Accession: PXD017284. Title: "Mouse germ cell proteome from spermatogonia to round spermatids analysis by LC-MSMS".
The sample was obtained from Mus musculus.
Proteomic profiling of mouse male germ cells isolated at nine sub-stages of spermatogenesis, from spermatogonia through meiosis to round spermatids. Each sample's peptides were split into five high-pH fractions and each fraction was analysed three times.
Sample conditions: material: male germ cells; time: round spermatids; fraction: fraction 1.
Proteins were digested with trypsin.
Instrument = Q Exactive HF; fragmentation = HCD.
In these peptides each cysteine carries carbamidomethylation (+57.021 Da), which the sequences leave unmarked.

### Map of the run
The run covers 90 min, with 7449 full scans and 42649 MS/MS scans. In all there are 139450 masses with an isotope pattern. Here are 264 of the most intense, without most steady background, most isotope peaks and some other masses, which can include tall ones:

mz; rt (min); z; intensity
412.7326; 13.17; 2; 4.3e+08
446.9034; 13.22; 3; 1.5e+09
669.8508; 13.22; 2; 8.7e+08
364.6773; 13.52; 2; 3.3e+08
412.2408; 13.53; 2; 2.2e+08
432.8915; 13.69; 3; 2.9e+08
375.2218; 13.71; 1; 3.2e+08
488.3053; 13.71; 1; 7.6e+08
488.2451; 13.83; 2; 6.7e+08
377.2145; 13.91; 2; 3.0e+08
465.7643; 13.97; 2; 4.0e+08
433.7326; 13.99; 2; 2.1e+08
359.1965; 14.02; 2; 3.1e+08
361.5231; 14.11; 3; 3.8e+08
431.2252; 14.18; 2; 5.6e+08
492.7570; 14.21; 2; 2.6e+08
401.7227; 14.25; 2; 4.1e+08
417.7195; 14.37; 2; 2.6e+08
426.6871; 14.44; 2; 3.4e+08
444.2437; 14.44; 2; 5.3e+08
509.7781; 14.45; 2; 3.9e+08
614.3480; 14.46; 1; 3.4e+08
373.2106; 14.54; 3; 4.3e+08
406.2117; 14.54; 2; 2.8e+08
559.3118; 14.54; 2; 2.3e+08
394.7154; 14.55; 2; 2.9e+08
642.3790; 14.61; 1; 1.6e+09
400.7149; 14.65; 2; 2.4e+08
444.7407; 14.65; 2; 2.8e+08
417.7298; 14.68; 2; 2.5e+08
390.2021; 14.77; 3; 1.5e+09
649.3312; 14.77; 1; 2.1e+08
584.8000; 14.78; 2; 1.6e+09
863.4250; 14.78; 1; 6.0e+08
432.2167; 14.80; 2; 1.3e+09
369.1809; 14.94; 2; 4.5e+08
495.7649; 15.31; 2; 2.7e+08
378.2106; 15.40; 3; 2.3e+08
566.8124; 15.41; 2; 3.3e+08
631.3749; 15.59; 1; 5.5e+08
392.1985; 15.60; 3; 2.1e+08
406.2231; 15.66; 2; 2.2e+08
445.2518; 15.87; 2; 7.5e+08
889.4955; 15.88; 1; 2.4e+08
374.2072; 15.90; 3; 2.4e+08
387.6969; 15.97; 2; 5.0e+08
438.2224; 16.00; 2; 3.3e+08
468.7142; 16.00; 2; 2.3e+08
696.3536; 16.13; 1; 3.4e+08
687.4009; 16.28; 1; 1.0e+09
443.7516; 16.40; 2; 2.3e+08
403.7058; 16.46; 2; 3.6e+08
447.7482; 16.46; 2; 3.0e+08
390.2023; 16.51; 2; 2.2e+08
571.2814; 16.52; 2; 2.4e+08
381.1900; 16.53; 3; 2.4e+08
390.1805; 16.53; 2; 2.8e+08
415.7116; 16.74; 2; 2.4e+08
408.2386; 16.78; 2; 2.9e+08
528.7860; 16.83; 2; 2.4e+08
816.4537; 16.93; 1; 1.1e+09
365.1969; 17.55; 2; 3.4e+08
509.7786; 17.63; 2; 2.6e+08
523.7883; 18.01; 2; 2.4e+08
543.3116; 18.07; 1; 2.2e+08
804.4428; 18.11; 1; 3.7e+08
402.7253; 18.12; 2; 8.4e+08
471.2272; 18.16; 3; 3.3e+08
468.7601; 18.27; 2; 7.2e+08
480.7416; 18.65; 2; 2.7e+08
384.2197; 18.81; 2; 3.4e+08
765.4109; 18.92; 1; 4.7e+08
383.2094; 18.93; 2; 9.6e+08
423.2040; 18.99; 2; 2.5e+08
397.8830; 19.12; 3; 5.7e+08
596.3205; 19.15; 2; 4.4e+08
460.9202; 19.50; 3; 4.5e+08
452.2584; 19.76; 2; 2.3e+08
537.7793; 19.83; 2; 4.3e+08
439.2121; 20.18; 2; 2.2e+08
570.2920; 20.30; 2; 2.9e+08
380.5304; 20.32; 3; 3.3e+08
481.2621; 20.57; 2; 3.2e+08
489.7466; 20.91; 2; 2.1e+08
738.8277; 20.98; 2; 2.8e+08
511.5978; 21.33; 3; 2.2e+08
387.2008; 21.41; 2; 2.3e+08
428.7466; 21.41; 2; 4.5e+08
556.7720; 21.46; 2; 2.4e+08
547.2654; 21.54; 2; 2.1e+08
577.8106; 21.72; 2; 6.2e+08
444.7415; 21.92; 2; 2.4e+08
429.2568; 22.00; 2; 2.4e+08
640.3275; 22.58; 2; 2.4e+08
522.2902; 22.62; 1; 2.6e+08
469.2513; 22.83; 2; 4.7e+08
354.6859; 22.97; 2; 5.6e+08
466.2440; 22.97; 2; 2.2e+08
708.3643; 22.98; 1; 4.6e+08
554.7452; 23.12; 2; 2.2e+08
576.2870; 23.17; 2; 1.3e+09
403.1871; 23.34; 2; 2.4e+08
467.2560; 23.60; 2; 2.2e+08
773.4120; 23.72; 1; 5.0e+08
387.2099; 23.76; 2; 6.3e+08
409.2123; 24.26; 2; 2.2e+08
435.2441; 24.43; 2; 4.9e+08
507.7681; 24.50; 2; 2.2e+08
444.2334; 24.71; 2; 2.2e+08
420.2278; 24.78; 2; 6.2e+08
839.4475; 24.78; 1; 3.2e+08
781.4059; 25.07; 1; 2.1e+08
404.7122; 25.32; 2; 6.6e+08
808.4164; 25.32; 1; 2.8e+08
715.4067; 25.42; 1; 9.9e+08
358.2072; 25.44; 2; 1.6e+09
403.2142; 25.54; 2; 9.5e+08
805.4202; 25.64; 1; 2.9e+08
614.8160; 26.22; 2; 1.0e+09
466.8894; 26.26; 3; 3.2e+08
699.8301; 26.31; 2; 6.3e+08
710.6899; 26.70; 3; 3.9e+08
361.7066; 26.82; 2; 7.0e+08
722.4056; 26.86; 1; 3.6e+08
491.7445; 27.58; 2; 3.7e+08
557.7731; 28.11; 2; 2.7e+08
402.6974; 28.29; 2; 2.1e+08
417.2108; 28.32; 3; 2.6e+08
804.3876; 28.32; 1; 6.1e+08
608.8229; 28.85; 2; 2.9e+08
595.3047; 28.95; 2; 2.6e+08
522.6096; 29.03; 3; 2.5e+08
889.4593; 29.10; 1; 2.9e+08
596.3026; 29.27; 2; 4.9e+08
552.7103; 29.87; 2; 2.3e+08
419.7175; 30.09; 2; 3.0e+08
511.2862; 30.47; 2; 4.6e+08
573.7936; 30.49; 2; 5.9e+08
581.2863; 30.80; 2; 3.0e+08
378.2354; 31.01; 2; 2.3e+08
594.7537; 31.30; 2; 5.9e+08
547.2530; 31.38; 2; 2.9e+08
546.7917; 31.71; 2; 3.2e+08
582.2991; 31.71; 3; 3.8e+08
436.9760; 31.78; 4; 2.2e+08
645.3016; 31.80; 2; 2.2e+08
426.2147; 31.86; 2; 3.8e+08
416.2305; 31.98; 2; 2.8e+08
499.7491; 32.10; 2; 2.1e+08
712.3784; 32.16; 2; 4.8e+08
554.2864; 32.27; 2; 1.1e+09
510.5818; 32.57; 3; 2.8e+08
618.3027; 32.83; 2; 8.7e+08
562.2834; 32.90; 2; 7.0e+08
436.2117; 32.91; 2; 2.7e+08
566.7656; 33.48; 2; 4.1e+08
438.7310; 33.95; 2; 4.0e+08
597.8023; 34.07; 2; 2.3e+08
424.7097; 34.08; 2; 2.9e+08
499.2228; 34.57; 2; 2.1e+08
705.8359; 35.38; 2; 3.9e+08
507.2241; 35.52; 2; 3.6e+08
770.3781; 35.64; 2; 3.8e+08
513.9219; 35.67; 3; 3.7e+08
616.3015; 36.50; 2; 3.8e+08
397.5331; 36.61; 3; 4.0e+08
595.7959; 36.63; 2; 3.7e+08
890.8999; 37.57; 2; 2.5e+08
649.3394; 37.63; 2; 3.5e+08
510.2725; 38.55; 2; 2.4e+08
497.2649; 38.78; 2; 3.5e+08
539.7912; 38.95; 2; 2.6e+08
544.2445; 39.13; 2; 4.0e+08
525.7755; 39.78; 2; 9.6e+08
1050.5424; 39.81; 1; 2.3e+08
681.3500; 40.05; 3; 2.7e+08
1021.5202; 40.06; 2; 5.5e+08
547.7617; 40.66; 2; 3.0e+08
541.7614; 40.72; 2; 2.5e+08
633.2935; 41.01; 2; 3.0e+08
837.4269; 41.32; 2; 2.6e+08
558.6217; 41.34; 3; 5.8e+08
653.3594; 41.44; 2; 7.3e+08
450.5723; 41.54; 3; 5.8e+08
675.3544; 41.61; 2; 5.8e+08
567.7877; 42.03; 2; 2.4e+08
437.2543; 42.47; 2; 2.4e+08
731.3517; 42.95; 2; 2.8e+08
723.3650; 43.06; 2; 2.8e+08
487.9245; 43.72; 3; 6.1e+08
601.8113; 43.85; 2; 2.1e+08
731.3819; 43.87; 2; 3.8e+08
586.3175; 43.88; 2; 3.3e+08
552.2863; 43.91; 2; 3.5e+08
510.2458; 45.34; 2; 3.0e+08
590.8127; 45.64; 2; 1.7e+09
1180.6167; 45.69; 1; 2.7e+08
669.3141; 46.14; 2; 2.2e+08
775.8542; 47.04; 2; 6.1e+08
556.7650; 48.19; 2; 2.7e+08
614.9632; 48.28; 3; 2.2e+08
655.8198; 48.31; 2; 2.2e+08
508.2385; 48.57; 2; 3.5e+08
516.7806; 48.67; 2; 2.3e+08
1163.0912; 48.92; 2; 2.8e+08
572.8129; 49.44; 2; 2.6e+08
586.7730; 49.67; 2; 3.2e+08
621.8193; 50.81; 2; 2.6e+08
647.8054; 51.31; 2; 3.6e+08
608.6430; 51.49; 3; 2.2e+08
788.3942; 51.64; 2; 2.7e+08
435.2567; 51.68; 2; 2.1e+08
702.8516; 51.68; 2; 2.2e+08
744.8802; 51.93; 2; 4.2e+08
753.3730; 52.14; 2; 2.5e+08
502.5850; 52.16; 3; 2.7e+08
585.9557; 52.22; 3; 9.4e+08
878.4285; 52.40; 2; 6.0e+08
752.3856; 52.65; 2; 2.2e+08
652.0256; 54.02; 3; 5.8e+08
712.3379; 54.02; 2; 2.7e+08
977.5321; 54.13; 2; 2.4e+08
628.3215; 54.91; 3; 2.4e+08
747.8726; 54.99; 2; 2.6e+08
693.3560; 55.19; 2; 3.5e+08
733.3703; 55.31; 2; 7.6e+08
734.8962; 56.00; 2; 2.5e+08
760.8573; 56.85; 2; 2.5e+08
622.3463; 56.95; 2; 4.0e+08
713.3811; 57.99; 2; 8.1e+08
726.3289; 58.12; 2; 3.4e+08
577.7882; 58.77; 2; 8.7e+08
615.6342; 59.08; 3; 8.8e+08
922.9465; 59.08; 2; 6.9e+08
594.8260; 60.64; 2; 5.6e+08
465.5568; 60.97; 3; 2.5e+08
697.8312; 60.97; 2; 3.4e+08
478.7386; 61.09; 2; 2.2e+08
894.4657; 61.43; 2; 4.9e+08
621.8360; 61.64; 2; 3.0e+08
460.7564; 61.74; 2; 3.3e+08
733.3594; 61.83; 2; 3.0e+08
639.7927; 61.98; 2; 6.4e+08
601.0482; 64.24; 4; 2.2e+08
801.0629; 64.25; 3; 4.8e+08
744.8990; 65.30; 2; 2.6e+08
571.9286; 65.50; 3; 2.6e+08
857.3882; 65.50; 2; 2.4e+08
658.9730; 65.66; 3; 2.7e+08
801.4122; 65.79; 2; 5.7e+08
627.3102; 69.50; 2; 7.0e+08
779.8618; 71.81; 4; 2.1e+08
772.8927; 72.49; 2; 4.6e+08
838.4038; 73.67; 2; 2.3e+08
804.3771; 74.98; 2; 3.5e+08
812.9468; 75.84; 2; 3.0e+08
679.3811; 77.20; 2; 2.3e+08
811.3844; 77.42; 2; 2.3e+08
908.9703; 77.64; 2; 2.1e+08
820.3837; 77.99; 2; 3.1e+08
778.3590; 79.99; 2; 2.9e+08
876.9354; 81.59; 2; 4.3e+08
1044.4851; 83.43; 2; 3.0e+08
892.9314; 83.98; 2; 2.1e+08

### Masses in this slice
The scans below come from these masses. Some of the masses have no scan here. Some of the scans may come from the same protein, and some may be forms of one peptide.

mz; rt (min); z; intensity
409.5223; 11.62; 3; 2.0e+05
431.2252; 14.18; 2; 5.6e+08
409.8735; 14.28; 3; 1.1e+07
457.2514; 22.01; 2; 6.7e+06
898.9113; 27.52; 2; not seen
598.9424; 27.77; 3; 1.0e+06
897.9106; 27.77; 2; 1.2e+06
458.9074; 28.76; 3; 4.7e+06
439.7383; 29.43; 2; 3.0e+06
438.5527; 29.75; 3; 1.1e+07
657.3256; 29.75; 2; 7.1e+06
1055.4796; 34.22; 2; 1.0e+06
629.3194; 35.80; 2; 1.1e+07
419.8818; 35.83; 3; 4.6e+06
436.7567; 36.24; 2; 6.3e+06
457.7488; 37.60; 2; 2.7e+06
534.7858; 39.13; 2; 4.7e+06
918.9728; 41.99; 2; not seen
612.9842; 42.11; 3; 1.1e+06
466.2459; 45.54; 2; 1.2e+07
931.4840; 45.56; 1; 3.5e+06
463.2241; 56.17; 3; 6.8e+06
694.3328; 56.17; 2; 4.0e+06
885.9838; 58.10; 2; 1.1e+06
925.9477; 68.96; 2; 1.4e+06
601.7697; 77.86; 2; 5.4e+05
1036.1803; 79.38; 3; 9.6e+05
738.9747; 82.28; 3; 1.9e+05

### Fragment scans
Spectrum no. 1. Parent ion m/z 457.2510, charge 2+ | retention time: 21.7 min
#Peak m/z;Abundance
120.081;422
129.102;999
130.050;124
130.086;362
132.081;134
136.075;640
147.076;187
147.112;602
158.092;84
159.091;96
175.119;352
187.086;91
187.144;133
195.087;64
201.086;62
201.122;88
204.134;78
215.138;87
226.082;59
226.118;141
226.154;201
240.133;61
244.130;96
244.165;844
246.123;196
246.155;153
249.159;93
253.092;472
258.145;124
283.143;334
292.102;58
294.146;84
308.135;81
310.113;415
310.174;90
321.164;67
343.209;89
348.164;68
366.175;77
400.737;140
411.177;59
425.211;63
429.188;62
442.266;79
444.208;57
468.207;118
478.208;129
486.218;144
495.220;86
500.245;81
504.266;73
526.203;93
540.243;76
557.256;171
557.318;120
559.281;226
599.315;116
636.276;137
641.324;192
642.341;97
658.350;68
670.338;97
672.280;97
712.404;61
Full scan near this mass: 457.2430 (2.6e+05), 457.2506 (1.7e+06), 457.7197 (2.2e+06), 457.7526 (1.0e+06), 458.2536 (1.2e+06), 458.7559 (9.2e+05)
Marked peaks:
147.112,y1
244.165,y2
486.218,b4
557.256,b5
670.338,b6
129.102,y1-H2O
130.086,y1-NH3
226.154,y2-H2O
468.207,b4-H2O
201.086,a2
642.341,a6
442.266,KEAL internal
444.208,DKEA internal
Top hit: [Acetyl]-ADKEALPK
How sure: near certain

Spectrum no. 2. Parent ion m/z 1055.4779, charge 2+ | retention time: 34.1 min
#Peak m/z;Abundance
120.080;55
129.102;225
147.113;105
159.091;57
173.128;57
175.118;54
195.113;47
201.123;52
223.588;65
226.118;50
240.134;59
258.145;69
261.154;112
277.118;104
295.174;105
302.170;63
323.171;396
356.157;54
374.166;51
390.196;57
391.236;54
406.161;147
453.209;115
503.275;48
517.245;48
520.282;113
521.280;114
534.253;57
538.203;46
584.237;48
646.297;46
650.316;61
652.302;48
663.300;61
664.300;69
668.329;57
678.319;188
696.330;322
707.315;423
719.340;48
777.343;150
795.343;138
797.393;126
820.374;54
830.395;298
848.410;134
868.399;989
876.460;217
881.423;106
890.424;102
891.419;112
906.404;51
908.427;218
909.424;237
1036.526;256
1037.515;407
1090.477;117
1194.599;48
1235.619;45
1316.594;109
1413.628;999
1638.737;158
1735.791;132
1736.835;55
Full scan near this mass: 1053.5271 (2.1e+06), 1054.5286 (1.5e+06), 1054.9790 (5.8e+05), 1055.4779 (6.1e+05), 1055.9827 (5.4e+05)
Marked peaks:
147.113,y1
830.395,y9
1090.477,y11
1413.628,y14
707.315,y14++
1638.737,y17
1735.791,y18
868.399,y18++
374.166,b5
696.330,b9
890.424,b11
129.102,y1-H2O
356.157,b5-H2O
453.209,b6-H2O
678.319,b9-H2O
195.113,PP internal
226.118,PGA internal
323.171,PPGA internal
584.237,PPEME internal
891.419,b11 13C
Top hit: GSGATPPGAPPEMEPSSGNSGPK at M+1
How sure: very likely

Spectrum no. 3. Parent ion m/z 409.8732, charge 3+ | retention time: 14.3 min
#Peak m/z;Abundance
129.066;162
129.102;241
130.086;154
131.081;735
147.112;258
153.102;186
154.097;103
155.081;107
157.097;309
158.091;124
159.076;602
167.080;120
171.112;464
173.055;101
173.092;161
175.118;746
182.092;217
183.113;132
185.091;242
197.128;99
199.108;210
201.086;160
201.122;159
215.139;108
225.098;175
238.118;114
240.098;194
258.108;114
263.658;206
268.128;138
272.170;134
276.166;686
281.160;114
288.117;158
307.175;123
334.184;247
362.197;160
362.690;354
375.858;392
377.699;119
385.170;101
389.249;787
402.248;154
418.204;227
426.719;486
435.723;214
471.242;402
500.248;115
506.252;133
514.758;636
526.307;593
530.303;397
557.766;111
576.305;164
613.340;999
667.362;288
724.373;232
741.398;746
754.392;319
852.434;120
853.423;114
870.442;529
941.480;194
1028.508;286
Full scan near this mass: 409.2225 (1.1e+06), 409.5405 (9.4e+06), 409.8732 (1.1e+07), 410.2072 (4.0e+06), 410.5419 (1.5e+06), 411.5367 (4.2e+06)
Marked peaks:
175.118,y1
276.166,y2
389.249,y3
526.307,y4
263.658,y4++
613.340,y5
307.175,y5++
741.398,y6
870.442,y7
435.723,y7++
941.480,y8
471.242,y8++
1028.508,y9
514.758,y9++
375.858,y10+++
199.108,b2
158.091,y1-NH3
724.373,y6-NH3
362.197,y6-H2O++
362.690,y6-NH3++
852.434,y7-H2O
426.719,y7-H2O++
268.128,b3-H2O
171.112,a2
131.081,SA-CO internal
157.097,PS-CO internal
159.076,SA internal
167.080,PS-H2O internal
173.092,AE-CO internal
185.091,PS internal
197.128,IT-H2O internal
201.086,AE internal
215.139,IT internal
225.098,SH internal
240.098,EQ-H2O internal
258.108,EQ internal
288.117,SAE internal
385.170,PSAE internal
Top hit: TPSAEQSHITR at M+1
How sure: near certain

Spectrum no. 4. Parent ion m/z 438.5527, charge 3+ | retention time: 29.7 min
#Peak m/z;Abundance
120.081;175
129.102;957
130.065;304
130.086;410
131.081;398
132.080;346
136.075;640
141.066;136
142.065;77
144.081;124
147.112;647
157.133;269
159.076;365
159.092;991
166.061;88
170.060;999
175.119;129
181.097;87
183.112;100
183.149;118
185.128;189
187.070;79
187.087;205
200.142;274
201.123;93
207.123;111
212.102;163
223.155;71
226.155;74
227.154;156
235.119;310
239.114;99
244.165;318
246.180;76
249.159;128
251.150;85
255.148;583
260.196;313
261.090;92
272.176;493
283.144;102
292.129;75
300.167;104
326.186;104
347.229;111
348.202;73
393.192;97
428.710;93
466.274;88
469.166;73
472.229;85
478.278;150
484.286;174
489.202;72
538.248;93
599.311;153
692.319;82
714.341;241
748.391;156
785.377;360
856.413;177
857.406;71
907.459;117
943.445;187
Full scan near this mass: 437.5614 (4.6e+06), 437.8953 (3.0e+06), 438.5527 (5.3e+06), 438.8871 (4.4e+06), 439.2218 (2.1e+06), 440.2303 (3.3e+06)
Marked peaks:
147.112,y1
246.180,y2
347.229,y3
484.286,y4
599.311,y5
714.341,y6
785.377,y7
393.192,y7++
856.413,y8
428.710,y8++
943.445,y9
472.229,y9++
300.167,b2
129.102,y1-H2O
130.086,y1-NH3
466.274,y4-H2O
272.176,a2
469.166,DDHT internal
159.092,W immonium
Top hit: WLASAADDHTVK
How sure: near certain

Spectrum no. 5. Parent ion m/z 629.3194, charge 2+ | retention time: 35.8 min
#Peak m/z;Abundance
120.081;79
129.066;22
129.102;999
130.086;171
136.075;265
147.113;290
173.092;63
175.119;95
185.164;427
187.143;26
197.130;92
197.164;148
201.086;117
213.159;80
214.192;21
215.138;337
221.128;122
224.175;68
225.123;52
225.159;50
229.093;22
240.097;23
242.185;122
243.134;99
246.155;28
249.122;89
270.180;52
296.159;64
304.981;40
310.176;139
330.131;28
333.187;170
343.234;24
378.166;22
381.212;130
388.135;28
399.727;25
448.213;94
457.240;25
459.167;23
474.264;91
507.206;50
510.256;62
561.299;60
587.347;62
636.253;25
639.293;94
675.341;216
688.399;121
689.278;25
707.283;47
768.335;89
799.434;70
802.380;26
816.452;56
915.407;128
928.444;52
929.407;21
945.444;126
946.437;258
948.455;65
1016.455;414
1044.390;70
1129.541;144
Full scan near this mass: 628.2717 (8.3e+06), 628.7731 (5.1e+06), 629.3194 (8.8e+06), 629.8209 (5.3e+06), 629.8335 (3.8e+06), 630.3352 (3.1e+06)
Marked peaks:
147.113,y1
310.176,y2
381.212,y3
510.256,y4
639.293,y5
768.335,y6
915.407,y7
1016.455,y8
1129.541,y9
242.185,b2
343.234,b3
948.455,b8
129.102,y1-H2O
130.086,y1-NH3
224.175,b2-H2O
225.159,b2-NH3
214.192,a2
330.131,EEA internal
378.166,TFE internal
388.135,EEE internal
507.206,TFEE internal
120.081,F immonium
136.075,Y immonium
Top hit: KLTFEEEAYK
How sure: near certain
Further peaks fit a co-eluting peptide: ELAEQTLNNVK, 2+, precursor 629.83. Ions: b2 243.134, y4 474.264, y5 587.347, y6 688.399, y7 816.452

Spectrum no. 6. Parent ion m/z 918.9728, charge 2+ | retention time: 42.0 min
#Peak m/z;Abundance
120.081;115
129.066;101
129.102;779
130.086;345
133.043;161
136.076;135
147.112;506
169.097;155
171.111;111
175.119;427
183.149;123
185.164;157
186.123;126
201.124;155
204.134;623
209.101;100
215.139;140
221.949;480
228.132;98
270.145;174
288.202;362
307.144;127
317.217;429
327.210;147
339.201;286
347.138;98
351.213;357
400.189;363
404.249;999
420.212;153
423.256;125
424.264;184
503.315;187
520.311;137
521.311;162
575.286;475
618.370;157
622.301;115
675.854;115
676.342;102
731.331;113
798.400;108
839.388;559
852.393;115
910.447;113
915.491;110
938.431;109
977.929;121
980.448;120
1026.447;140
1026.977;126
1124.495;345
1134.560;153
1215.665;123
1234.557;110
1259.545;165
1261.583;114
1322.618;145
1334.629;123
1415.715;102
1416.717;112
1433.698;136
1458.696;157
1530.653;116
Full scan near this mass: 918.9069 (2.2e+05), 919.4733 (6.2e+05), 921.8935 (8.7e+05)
Marked peaks:
147.112,y1
204.134,y2
317.217,y3
404.249,y4
503.315,y5
1215.665,y12
798.400,y15++
171.111,b2
622.301,b6
852.393,b8
980.448,b9
1124.495,b11
1334.629,b13
1433.698,b14
129.102,y1-H2O
130.086,y1-NH3
186.123,y2-H2O
Top hit: GLAHNETEQSGPLVSLGK
How sure: near certain

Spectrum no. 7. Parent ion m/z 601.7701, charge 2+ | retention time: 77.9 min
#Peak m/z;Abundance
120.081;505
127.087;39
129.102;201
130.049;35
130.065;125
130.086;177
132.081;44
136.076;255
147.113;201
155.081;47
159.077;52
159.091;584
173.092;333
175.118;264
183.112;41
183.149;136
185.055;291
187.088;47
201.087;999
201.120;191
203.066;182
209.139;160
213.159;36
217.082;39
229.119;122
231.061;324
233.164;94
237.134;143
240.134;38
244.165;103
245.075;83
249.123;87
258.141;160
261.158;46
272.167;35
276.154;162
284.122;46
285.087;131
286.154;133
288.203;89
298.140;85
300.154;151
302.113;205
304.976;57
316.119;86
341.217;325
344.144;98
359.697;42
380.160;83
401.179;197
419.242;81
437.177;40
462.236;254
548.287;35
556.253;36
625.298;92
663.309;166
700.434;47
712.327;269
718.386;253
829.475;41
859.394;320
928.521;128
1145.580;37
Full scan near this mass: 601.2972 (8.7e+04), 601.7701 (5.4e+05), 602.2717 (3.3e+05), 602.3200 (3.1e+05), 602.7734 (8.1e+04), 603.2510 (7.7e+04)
Marked peaks:
147.113,y1
276.154,y2
462.236,y3
625.298,y4
712.327,y5
859.394,y6
231.061,b2
344.144,b3
129.102,y1-H2O
130.086,y1-NH3
258.141,y2-H2O
203.066,a2
120.081,F immonium
136.076,Y immonium
159.091,W immonium
Top hit: DDLFSYWEK
How sure: near certain

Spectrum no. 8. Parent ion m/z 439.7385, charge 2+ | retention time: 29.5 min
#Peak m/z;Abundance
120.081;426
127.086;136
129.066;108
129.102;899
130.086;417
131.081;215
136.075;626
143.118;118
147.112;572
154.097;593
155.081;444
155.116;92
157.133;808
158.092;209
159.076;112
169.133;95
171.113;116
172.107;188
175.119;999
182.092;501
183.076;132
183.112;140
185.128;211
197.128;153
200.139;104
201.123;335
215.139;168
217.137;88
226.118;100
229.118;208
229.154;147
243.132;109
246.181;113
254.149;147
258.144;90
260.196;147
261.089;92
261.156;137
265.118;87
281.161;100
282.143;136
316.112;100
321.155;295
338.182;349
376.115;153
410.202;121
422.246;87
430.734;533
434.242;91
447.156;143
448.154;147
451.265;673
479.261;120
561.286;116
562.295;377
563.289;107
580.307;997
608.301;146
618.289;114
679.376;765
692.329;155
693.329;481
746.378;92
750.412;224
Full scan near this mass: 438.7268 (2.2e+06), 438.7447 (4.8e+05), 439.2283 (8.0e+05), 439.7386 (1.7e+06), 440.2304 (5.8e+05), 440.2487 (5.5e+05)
Marked peaks:
175.119,y1
338.182,y2
451.265,y3
580.307,y4
679.376,y5
750.412,y6
158.092,y1-NH3
321.155,y2-NH3
434.242,y3-NH3
562.295,y4-H2O
182.092,b2-H2O
183.076,b2-NH3
281.161,b3-H2O
282.143,b3-NH3
410.202,b4-H2O
172.107,a2
430.734,prec-H2O++
143.118,AV-CO internal
171.113,AV internal
201.123,VE-CO internal
215.139,EL-CO internal
229.118,VE internal
243.132,EL internal
136.075,Y immonium
Top hit: QAVELYR
How sure: near certain

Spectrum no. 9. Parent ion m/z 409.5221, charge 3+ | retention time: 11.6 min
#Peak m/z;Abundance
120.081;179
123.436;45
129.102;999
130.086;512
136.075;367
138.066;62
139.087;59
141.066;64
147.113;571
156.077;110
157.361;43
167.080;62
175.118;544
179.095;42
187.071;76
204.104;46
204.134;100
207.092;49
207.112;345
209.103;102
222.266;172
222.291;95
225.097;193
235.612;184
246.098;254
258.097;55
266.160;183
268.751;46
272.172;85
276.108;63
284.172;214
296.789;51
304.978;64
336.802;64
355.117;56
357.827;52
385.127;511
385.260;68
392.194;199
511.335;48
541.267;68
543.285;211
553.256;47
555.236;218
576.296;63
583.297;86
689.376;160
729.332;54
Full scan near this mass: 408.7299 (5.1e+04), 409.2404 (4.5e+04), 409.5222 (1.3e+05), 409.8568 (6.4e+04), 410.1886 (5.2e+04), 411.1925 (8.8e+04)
Marked peaks:
147.113,y1
284.172,y2
543.285,y5
225.097,b2
385.127,b3
555.236,b5
129.102,y1-H2O
130.086,y1-NH3
266.160,y2-H2O
Top hit: HSCLGEGTTHK
How sure: near certain

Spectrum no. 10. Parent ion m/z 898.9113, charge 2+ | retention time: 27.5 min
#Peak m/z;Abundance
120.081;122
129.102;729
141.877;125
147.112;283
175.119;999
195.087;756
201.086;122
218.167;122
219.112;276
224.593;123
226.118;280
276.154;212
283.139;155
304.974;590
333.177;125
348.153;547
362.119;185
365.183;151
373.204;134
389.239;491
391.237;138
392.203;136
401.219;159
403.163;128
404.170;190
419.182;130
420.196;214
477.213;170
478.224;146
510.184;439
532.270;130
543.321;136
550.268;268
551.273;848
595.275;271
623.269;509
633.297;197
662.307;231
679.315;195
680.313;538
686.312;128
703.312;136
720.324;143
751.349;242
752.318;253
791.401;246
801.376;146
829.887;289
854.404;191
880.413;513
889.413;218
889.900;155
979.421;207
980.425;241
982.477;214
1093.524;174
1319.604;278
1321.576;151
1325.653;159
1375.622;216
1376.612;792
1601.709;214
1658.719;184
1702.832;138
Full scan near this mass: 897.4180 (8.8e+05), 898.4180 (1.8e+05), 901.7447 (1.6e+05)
Marked peaks:
175.119,y1
633.297,y5
979.421,y8
1375.622,y12
195.087,b2
420.196,b4
477.213,b5
703.312,b7
679.315,y12-H2O++
680.313,b13-H2O++
392.203,a4
283.139,GPQ internal
686.312,PELSCV internal
980.425,y8 13C
Top hit: HGPQGPELSCVSQNER at M+2
How sure: very likely

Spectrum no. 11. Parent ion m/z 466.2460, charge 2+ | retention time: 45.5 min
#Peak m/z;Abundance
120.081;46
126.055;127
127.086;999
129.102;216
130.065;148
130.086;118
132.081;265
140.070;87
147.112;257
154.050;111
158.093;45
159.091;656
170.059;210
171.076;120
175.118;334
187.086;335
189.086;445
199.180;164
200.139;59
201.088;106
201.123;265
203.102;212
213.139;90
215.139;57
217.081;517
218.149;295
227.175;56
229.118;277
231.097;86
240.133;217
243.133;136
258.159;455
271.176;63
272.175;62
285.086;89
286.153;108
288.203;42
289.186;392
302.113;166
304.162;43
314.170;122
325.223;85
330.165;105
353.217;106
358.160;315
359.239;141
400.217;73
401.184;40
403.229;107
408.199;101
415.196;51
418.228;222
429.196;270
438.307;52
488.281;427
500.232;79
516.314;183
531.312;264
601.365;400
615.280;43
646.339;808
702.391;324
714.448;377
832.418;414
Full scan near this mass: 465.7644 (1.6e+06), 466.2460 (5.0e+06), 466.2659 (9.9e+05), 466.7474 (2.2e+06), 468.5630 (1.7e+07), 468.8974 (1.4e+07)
Marked peaks:
147.112,y1
218.149,y2
289.186,y3
418.228,y4
531.312,y5
646.339,y6
832.418,y7
286.153,b2
401.184,b3
129.102,y1-H2O
130.086,y1-NH3
200.139,y2-H2O
201.123,y2-NH3
271.176,y3-H2O
400.217,y4-H2O
408.199,y7-NH3++
258.159,a2
314.170,LEA internal
358.160,DLE internal
415.196,WDL internal
429.196,DLEA internal
159.091,W immonium
Top hit: VWDLEAAK
How sure: near certain

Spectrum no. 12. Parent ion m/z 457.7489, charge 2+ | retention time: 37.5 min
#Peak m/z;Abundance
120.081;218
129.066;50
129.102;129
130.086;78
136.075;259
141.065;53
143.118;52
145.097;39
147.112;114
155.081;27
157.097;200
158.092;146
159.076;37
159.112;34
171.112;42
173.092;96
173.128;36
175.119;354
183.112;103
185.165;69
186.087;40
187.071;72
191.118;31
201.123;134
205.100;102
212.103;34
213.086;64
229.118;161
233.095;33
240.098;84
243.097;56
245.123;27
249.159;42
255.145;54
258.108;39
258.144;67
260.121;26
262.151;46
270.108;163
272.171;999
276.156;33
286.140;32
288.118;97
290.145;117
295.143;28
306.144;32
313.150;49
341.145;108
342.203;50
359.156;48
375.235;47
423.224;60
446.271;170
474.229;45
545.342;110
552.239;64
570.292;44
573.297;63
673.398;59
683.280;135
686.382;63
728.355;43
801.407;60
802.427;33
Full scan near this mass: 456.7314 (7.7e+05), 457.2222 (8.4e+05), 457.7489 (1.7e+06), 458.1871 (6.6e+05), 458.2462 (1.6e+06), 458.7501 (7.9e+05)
Marked peaks:
175.119,y1
272.171,y2
474.229,y4
573.297,y5
686.382,y6
801.407,y7
229.118,b2
342.203,b3
158.092,y1-NH3
255.145,y2-NH3
201.123,a2
Top hit: LDLVSDPR
How sure: near certain

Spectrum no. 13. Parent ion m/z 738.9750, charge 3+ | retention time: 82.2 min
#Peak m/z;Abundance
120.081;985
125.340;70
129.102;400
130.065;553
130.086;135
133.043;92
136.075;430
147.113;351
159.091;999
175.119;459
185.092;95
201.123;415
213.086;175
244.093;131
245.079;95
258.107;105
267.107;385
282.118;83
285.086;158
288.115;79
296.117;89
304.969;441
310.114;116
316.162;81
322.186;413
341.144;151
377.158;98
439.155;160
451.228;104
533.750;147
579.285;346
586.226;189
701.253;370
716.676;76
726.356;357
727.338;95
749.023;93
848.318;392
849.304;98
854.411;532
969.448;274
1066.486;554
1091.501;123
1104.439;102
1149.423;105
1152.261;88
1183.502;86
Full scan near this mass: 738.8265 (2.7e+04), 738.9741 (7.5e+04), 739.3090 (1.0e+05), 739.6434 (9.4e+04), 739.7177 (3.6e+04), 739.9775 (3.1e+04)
Marked peaks:
175.119,y1
322.186,y2
451.228,y3
579.285,y4
726.356,y5
854.411,y6
969.448,y7
1066.486,y8
533.750,y8++
310.114,b3
439.155,b4
586.226,b5
701.253,b6
848.318,b7
1149.423,b9
282.118,a3
185.092,DP-CO internal
213.086,DP internal
244.093,DQ internal
258.107,QE internal
267.107,HE internal
341.144,PDQ internal
120.081,F immonium
159.091,W immonium
Top hit: N[Deamidated]GHEFDFWDPDQFQEFR
How sure: very likely

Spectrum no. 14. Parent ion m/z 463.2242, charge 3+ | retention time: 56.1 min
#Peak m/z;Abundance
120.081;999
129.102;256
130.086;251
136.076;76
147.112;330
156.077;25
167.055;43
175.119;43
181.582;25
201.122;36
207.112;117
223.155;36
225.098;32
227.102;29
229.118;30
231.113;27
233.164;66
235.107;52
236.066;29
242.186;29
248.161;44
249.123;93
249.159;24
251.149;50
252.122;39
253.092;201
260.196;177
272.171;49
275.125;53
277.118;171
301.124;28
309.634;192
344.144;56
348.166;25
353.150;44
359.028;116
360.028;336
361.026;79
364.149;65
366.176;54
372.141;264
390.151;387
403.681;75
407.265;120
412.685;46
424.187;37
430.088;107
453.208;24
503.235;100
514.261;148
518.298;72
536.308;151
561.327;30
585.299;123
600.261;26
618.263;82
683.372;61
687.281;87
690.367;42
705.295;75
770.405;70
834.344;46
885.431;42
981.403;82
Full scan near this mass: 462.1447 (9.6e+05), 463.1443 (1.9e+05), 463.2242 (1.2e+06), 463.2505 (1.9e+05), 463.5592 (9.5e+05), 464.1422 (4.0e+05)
Marked peaks:
147.112,y1
260.196,y2
407.265,y3
536.308,y4
683.372,y5
770.405,y6
885.431,y7
253.092,b2
390.151,b3
503.235,b4
252.122,b4++
618.263,b5
309.634,b5++
705.295,b6
353.150,b6++
981.403,b8
129.102,y1-H2O
130.086,y1-NH3
242.186,y2-H2O
518.298,y4-H2O
372.141,b3-H2O
687.281,b6-H2O
344.144,b6-H2O++
834.344,b7-H2O
225.098,a2
201.122,LD-CO internal
207.112,SF-CO internal
223.155,HL-CO internal
229.118,LD internal
235.107,SF internal
249.123,FE-CO internal
251.149,HL internal
275.125,HH internal
277.118,FE internal
364.149,SFE internal
366.176,HLD internal
424.187,FEF internal
453.208,HLDS internal
120.081,F immonium
Top hit: DHHLDSFEFLK
How sure: near certain

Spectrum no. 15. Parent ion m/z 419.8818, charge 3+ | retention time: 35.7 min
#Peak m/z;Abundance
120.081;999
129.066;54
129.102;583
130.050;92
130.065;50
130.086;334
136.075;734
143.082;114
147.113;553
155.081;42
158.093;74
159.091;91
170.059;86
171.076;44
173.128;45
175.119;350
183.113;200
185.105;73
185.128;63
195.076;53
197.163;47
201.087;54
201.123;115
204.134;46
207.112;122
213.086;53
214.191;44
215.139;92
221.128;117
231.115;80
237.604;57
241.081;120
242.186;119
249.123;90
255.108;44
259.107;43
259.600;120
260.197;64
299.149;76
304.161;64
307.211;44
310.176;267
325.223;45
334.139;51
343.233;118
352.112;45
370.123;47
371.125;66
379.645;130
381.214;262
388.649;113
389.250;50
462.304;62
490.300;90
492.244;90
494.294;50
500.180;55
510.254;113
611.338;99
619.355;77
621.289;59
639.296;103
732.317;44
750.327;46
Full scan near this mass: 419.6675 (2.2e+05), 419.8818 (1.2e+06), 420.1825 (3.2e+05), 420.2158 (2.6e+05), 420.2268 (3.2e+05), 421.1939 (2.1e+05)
Same neutral mass as scan 5, in a different charge state and at about the same time. Recurring here: scan 5's b2, b3, y1, y2, y3, y4 and y5.
Marked peaks:
147.113,y1
310.176,y2
381.214,y3
510.254,y4
639.296,y5
242.186,b2
343.233,b3
490.300,b4
129.102,y1-H2O
130.086,y1-NH3
492.244,y4-H2O
621.289,y5-H2O
750.327,y6-H2O
325.223,b3-H2O
214.191,a2
462.304,a4
201.087,EA internal
215.139,LT internal
221.128,TF-CO internal
249.123,TF internal
120.081,F immonium
136.075,Y immonium
Top hit: KLTFEEEAYK
How sure: near certain

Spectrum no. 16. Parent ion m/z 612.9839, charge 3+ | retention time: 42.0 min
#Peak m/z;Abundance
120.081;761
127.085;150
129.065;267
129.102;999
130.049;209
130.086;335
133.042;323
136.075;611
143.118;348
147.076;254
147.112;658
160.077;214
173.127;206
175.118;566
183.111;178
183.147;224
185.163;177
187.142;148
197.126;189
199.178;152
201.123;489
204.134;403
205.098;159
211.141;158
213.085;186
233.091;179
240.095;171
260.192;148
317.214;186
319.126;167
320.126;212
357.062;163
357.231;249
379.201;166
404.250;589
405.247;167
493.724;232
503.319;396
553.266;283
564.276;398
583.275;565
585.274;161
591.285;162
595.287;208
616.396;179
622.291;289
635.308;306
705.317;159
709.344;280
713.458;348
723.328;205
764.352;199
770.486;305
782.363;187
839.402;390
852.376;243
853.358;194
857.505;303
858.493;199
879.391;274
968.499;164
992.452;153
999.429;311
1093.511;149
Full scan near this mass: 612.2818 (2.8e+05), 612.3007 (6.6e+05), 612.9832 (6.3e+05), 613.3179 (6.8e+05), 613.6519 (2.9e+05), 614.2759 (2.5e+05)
Same neutral mass as scan 6, in a different charge state and at about the same time. Shared peaks include that scan's b6, b8, y1, y2, y3, y4 and y5.
Marked peaks:
147.112,y1
204.134,y2
317.214,y3
404.250,y4
503.319,y5
616.396,y6
713.458,y7
357.231,y7++
770.486,y8
857.505,y9
622.291,b6
723.328,b7
852.376,b8
129.102,y1-H2O
130.086,y1-NH3
143.118,a2
Top hit: GLAHNETEQSGPLVSLGK
How sure: near certain

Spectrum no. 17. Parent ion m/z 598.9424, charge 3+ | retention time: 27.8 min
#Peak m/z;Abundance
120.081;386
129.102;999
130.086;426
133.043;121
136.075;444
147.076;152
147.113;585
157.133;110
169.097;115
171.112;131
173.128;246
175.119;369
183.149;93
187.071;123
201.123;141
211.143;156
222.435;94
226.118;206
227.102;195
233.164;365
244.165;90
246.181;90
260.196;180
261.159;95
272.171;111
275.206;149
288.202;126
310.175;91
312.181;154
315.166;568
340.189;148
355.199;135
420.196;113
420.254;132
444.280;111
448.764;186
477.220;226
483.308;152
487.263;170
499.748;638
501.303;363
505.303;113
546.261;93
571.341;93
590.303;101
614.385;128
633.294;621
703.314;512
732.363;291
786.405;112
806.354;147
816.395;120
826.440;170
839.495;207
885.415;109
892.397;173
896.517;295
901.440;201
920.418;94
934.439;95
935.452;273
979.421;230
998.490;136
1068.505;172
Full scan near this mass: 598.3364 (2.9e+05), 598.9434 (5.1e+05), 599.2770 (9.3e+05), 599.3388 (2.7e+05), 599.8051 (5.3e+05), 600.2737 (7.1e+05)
Marked peaks:
175.119,y1
546.261,y4
633.294,y5
732.363,y6
892.397,y7
979.421,y8
420.196,b4
477.220,b5
703.314,b7
816.395,b8
885.415,b9-H2O
315.166,VSQ internal
133.043,C(cam) immonium
Top hit: HGPQGPELSCVSQNER
How sure: near certain

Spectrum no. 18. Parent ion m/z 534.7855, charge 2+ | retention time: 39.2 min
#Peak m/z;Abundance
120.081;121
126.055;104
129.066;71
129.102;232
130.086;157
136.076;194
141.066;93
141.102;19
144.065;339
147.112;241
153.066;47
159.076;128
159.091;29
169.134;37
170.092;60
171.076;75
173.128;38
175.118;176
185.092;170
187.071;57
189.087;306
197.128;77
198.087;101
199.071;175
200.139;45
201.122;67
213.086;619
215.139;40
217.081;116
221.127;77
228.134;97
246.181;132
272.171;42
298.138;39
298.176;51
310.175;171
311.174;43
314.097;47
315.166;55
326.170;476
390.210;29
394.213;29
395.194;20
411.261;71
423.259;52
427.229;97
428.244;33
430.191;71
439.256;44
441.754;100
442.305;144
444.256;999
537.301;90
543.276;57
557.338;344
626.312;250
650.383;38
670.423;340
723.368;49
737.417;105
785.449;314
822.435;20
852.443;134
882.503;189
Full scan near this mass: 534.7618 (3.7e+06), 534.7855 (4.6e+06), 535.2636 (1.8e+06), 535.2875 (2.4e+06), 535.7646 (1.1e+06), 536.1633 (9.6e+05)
Marked peaks:
175.118,y1
444.256,y4
557.338,y5
670.423,y6
785.449,y7
882.503,y8
441.754,y8++
187.071,b2
427.229,y4-NH3
159.076,a2
326.170,PDI internal
439.256,PDII internal
Top hit: GEPDIIPATR
How sure: near certain
Further peaks fit a co-eluting peptide: DTDSINLYK, 2+, precursor 534.76. Ions: y1 147.112, b2 217.081, y2 310.175, y3 423.259, y4 537.301, y5 650.383, y6 737.417, y7 852.443

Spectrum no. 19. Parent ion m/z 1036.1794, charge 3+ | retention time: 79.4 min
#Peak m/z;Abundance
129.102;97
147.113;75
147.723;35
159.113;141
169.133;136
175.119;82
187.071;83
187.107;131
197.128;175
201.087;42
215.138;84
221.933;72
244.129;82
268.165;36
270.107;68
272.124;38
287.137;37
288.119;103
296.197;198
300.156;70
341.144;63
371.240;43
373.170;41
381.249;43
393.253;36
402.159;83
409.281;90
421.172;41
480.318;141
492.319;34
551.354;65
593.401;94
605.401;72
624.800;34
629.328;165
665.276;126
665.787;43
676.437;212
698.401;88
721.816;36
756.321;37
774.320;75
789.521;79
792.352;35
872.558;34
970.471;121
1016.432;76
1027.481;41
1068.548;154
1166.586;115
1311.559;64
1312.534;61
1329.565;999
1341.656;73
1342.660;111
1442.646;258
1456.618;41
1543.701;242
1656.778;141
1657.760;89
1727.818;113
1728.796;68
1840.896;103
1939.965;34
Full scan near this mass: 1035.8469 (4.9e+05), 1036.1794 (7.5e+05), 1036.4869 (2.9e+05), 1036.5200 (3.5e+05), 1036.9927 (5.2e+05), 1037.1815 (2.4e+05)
Marked peaks:
175.119,y1
792.352,y7
1016.432,y9
1329.565,y12
665.276,y12++
1442.646,y13
721.816,y13++
1543.701,y14
1656.778,y15
1727.818,y16
1840.896,y17
1939.965,y18
1068.548,y20++
187.107,b2
244.129,b3
373.170,b4
774.320,b8
287.137,y5-H2O++
1311.559,y12-H2O
1312.534,y12-NH3
756.321,b8-H2O
159.113,a2
169.133,PV-CO internal
187.071,GE internal
197.128,PV internal
215.138,LT internal
270.107,GET-H2O internal
288.119,GET internal
296.197,VPV internal
402.159,TAND internal
409.281,PVVL internal
480.318,PVVLA internal
492.319,PVPVV internal
593.401,PVVLAL internal
605.401,PVPVVL internal
Top hit: SVGETANDPVPVVLALTLPSESHSNEETGR at M+1
How sure: near certain

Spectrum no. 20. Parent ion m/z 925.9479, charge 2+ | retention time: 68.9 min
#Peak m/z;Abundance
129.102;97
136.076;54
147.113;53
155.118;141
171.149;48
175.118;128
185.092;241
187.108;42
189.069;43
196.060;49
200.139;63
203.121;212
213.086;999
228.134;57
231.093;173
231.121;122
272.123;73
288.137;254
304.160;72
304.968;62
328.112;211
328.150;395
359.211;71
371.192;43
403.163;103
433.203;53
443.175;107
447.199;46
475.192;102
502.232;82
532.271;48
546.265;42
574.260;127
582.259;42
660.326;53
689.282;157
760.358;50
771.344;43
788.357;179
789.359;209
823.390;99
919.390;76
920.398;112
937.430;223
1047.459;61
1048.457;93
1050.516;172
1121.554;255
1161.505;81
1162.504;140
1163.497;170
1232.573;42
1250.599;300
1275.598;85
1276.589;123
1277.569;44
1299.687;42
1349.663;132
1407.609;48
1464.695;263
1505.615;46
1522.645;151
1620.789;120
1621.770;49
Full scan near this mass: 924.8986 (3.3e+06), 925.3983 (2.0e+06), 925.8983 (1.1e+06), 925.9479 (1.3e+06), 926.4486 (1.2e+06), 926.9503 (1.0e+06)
Marked peaks:
175.118,y1
304.160,y2
433.203,y3
532.271,y4
660.326,y5
823.390,y6
937.430,y7
1050.516,y8
1121.554,y9
1250.599,y10
1349.663,y11
1464.695,y12
1620.789,y14
288.137,b3
502.232,b5
920.398,y7-NH3
1232.573,y10-H2O
203.121,a2
272.123,GVD internal
371.192,GVDV internal
403.163,MGVD internal
136.076,Y immonium
Top hit: VMGVDVEALNYQVEER
How sure: near certain
Further peaks fit a co-eluting peptide: SYSHVDVMQNIMDPDP, 2+, precursor 924.40. Ions: y3 328.150, y4 443.175, b4 475.192, b5 574.260, b6 689.282, b7 788.357, b8 919.390, b9 1047.459

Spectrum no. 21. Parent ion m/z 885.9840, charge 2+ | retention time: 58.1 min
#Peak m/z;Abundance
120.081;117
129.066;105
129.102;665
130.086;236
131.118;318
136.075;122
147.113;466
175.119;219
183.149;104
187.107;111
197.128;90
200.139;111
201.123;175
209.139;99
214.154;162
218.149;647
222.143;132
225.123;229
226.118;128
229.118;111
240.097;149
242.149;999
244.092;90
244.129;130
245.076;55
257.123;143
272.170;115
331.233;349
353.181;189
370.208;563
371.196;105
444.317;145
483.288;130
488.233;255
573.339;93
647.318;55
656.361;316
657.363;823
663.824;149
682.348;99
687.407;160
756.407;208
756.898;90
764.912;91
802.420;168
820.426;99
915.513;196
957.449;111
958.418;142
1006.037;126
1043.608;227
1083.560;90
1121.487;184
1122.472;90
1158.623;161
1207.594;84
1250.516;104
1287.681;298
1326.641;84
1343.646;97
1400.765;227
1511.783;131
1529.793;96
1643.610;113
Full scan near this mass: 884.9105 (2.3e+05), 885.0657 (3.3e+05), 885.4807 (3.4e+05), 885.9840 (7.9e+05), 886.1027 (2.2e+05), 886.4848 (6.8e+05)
Marked peaks:
147.113,y1
1400.765,y13
242.149,b2
371.196,b3
1511.783,b14
129.102,y1-H2O
130.086,y1-NH3
756.407,y14-H2O++
756.898,y14-NH3++
225.123,b2-NH3
353.181,b3-H2O
214.154,a2
226.118,GVS-H2O internal
244.129,GVS internal
Top hit: QLEDLIGVSLVPCSLK
How sure: toss-up
Other contenders: LQQLEALRRMVQER at M+1, long shot

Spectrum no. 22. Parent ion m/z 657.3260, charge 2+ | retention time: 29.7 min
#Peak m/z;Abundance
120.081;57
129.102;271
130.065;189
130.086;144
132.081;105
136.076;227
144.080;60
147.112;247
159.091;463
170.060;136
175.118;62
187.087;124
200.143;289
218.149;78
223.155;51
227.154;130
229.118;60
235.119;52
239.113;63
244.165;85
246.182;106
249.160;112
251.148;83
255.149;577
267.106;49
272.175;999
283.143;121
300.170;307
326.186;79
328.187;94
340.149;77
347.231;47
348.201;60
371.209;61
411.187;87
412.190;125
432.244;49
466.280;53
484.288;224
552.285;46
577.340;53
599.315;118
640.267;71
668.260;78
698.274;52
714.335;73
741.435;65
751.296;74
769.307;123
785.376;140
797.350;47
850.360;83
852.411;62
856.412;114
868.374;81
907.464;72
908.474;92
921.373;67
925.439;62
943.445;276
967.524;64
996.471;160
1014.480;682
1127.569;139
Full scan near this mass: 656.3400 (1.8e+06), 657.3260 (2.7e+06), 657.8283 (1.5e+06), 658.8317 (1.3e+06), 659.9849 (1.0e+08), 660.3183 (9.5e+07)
The same neutral mass as scan 4, in a different charge state and at about the same time. Shared peaks include scan 4's y2, y3, y4, y5, y6, y7, y8 and y9.
Marked peaks:
147.112,y1
246.182,y2
347.231,y3
484.288,y4
599.315,y5
714.335,y6
785.376,y7
856.412,y8
943.445,y9
1014.480,y10
1127.569,y11
300.170,b2
371.209,b3
129.102,y1-H2O
130.086,y1-NH3
466.280,y4-H2O
925.439,y9-H2O
996.471,y10-H2O
272.175,a2
239.113,HT internal
159.091,W immonium
Top hit: WLASAADDHTVK
How sure: near certain

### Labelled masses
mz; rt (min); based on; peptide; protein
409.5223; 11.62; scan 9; HSCLGEGTTHK; Mapkbp1
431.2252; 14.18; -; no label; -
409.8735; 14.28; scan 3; TPSAEQSHITR at M+1; Mapkbp1
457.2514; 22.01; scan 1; [Acetyl]-ADKEALPK; Htatip2
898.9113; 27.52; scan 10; HGPQGPELSCVSQNER at M+2; Mapkbp1
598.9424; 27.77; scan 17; HGPQGPELSCVSQNER; Mapkbp1
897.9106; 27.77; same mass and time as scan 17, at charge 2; HGPQGPELSCVSQNER; Mapkbp1
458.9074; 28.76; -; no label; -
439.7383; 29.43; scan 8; QAVELYR; Mapkbp1
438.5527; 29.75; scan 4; WLASAADDHTVK; Katnb1
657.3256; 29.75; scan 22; WLASAADDHTVK; Katnb1
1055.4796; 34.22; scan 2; GSGATPPGAPPEMEPSSGNSGPK at M+1; Mapkbp1
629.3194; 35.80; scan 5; KLTFEEEAYK; Htatip2
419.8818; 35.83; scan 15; KLTFEEEAYK; Htatip2
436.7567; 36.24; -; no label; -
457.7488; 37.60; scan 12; LDLVSDPR; Ribc1
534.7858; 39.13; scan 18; GEPDIIPATR; Katnb1
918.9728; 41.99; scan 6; GLAHNETEQSGPLVSLGK; Mapkbp1
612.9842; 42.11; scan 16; GLAHNETEQSGPLVSLGK; Mapkbp1
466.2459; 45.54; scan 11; VWDLEAAK; Katnb1
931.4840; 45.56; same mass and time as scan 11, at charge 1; VWDLEAAK; Katnb1
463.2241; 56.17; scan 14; DHHLDSFEFLK; Itgb3bp
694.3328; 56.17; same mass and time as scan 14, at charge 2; DHHLDSFEFLK; Itgb3bp
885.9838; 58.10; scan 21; QLEDLIGVSLVPCSLK (only a guess); Itgb3bp, if the peptide is right
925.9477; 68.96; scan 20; VMGVDVEALNYQVEER; Ribc1
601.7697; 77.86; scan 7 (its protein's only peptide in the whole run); DDLFSYWEK; Garin4 (rests on one peptide)
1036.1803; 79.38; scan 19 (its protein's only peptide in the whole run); SVGETANDPVPVVLALTLPSESHSNEETGR at M+1; Garin4 (rests on one peptide)
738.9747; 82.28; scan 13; N[Deamidated]GHEFDFWDPDQFQEFR; Ribc1

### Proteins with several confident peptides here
- Scans 1, 5 and 15: 2 peptides of Protein HTATIP2 (Htatip2, Q9Z2G9). These scans cover residues 2-9 and 54-63 of its 242 residues.
- Scans 2, 3, 6, 8, 9, 10, 16 and 17: 6 peptides of Mitogen-activated protein kinase-binding protein 1 (Mapkbp1, Q6NS57). These scans cover residues 896-911, 1134-1156, 1308-1325, 1333-1343, 1421-1427 and 1434-1444 of its 1503 residues.
- Scans 4, 11, 18 and 22: 3 peptides of Katanin p80 WD40 repeat-containing subunit B1 (Katnb1, Q8BG40). These scans cover residues 89-96, 161-172 and 453-462 of its 658 residues.
- Scans 7 and 19: 2 peptides of Golgi associated RAB2 interactor family member 4 (Garin4, B7XG49). These scans cover residues 169-177 and 382-411 of its 585 residues.
- Scans 12, 13 and 20: 3 peptides of RIB43A-like with coiled-coils protein 1 (Ribc1, Q9D0B8). These scans cover residues 4-11, 37-52 and 108-124 of its 379 residues.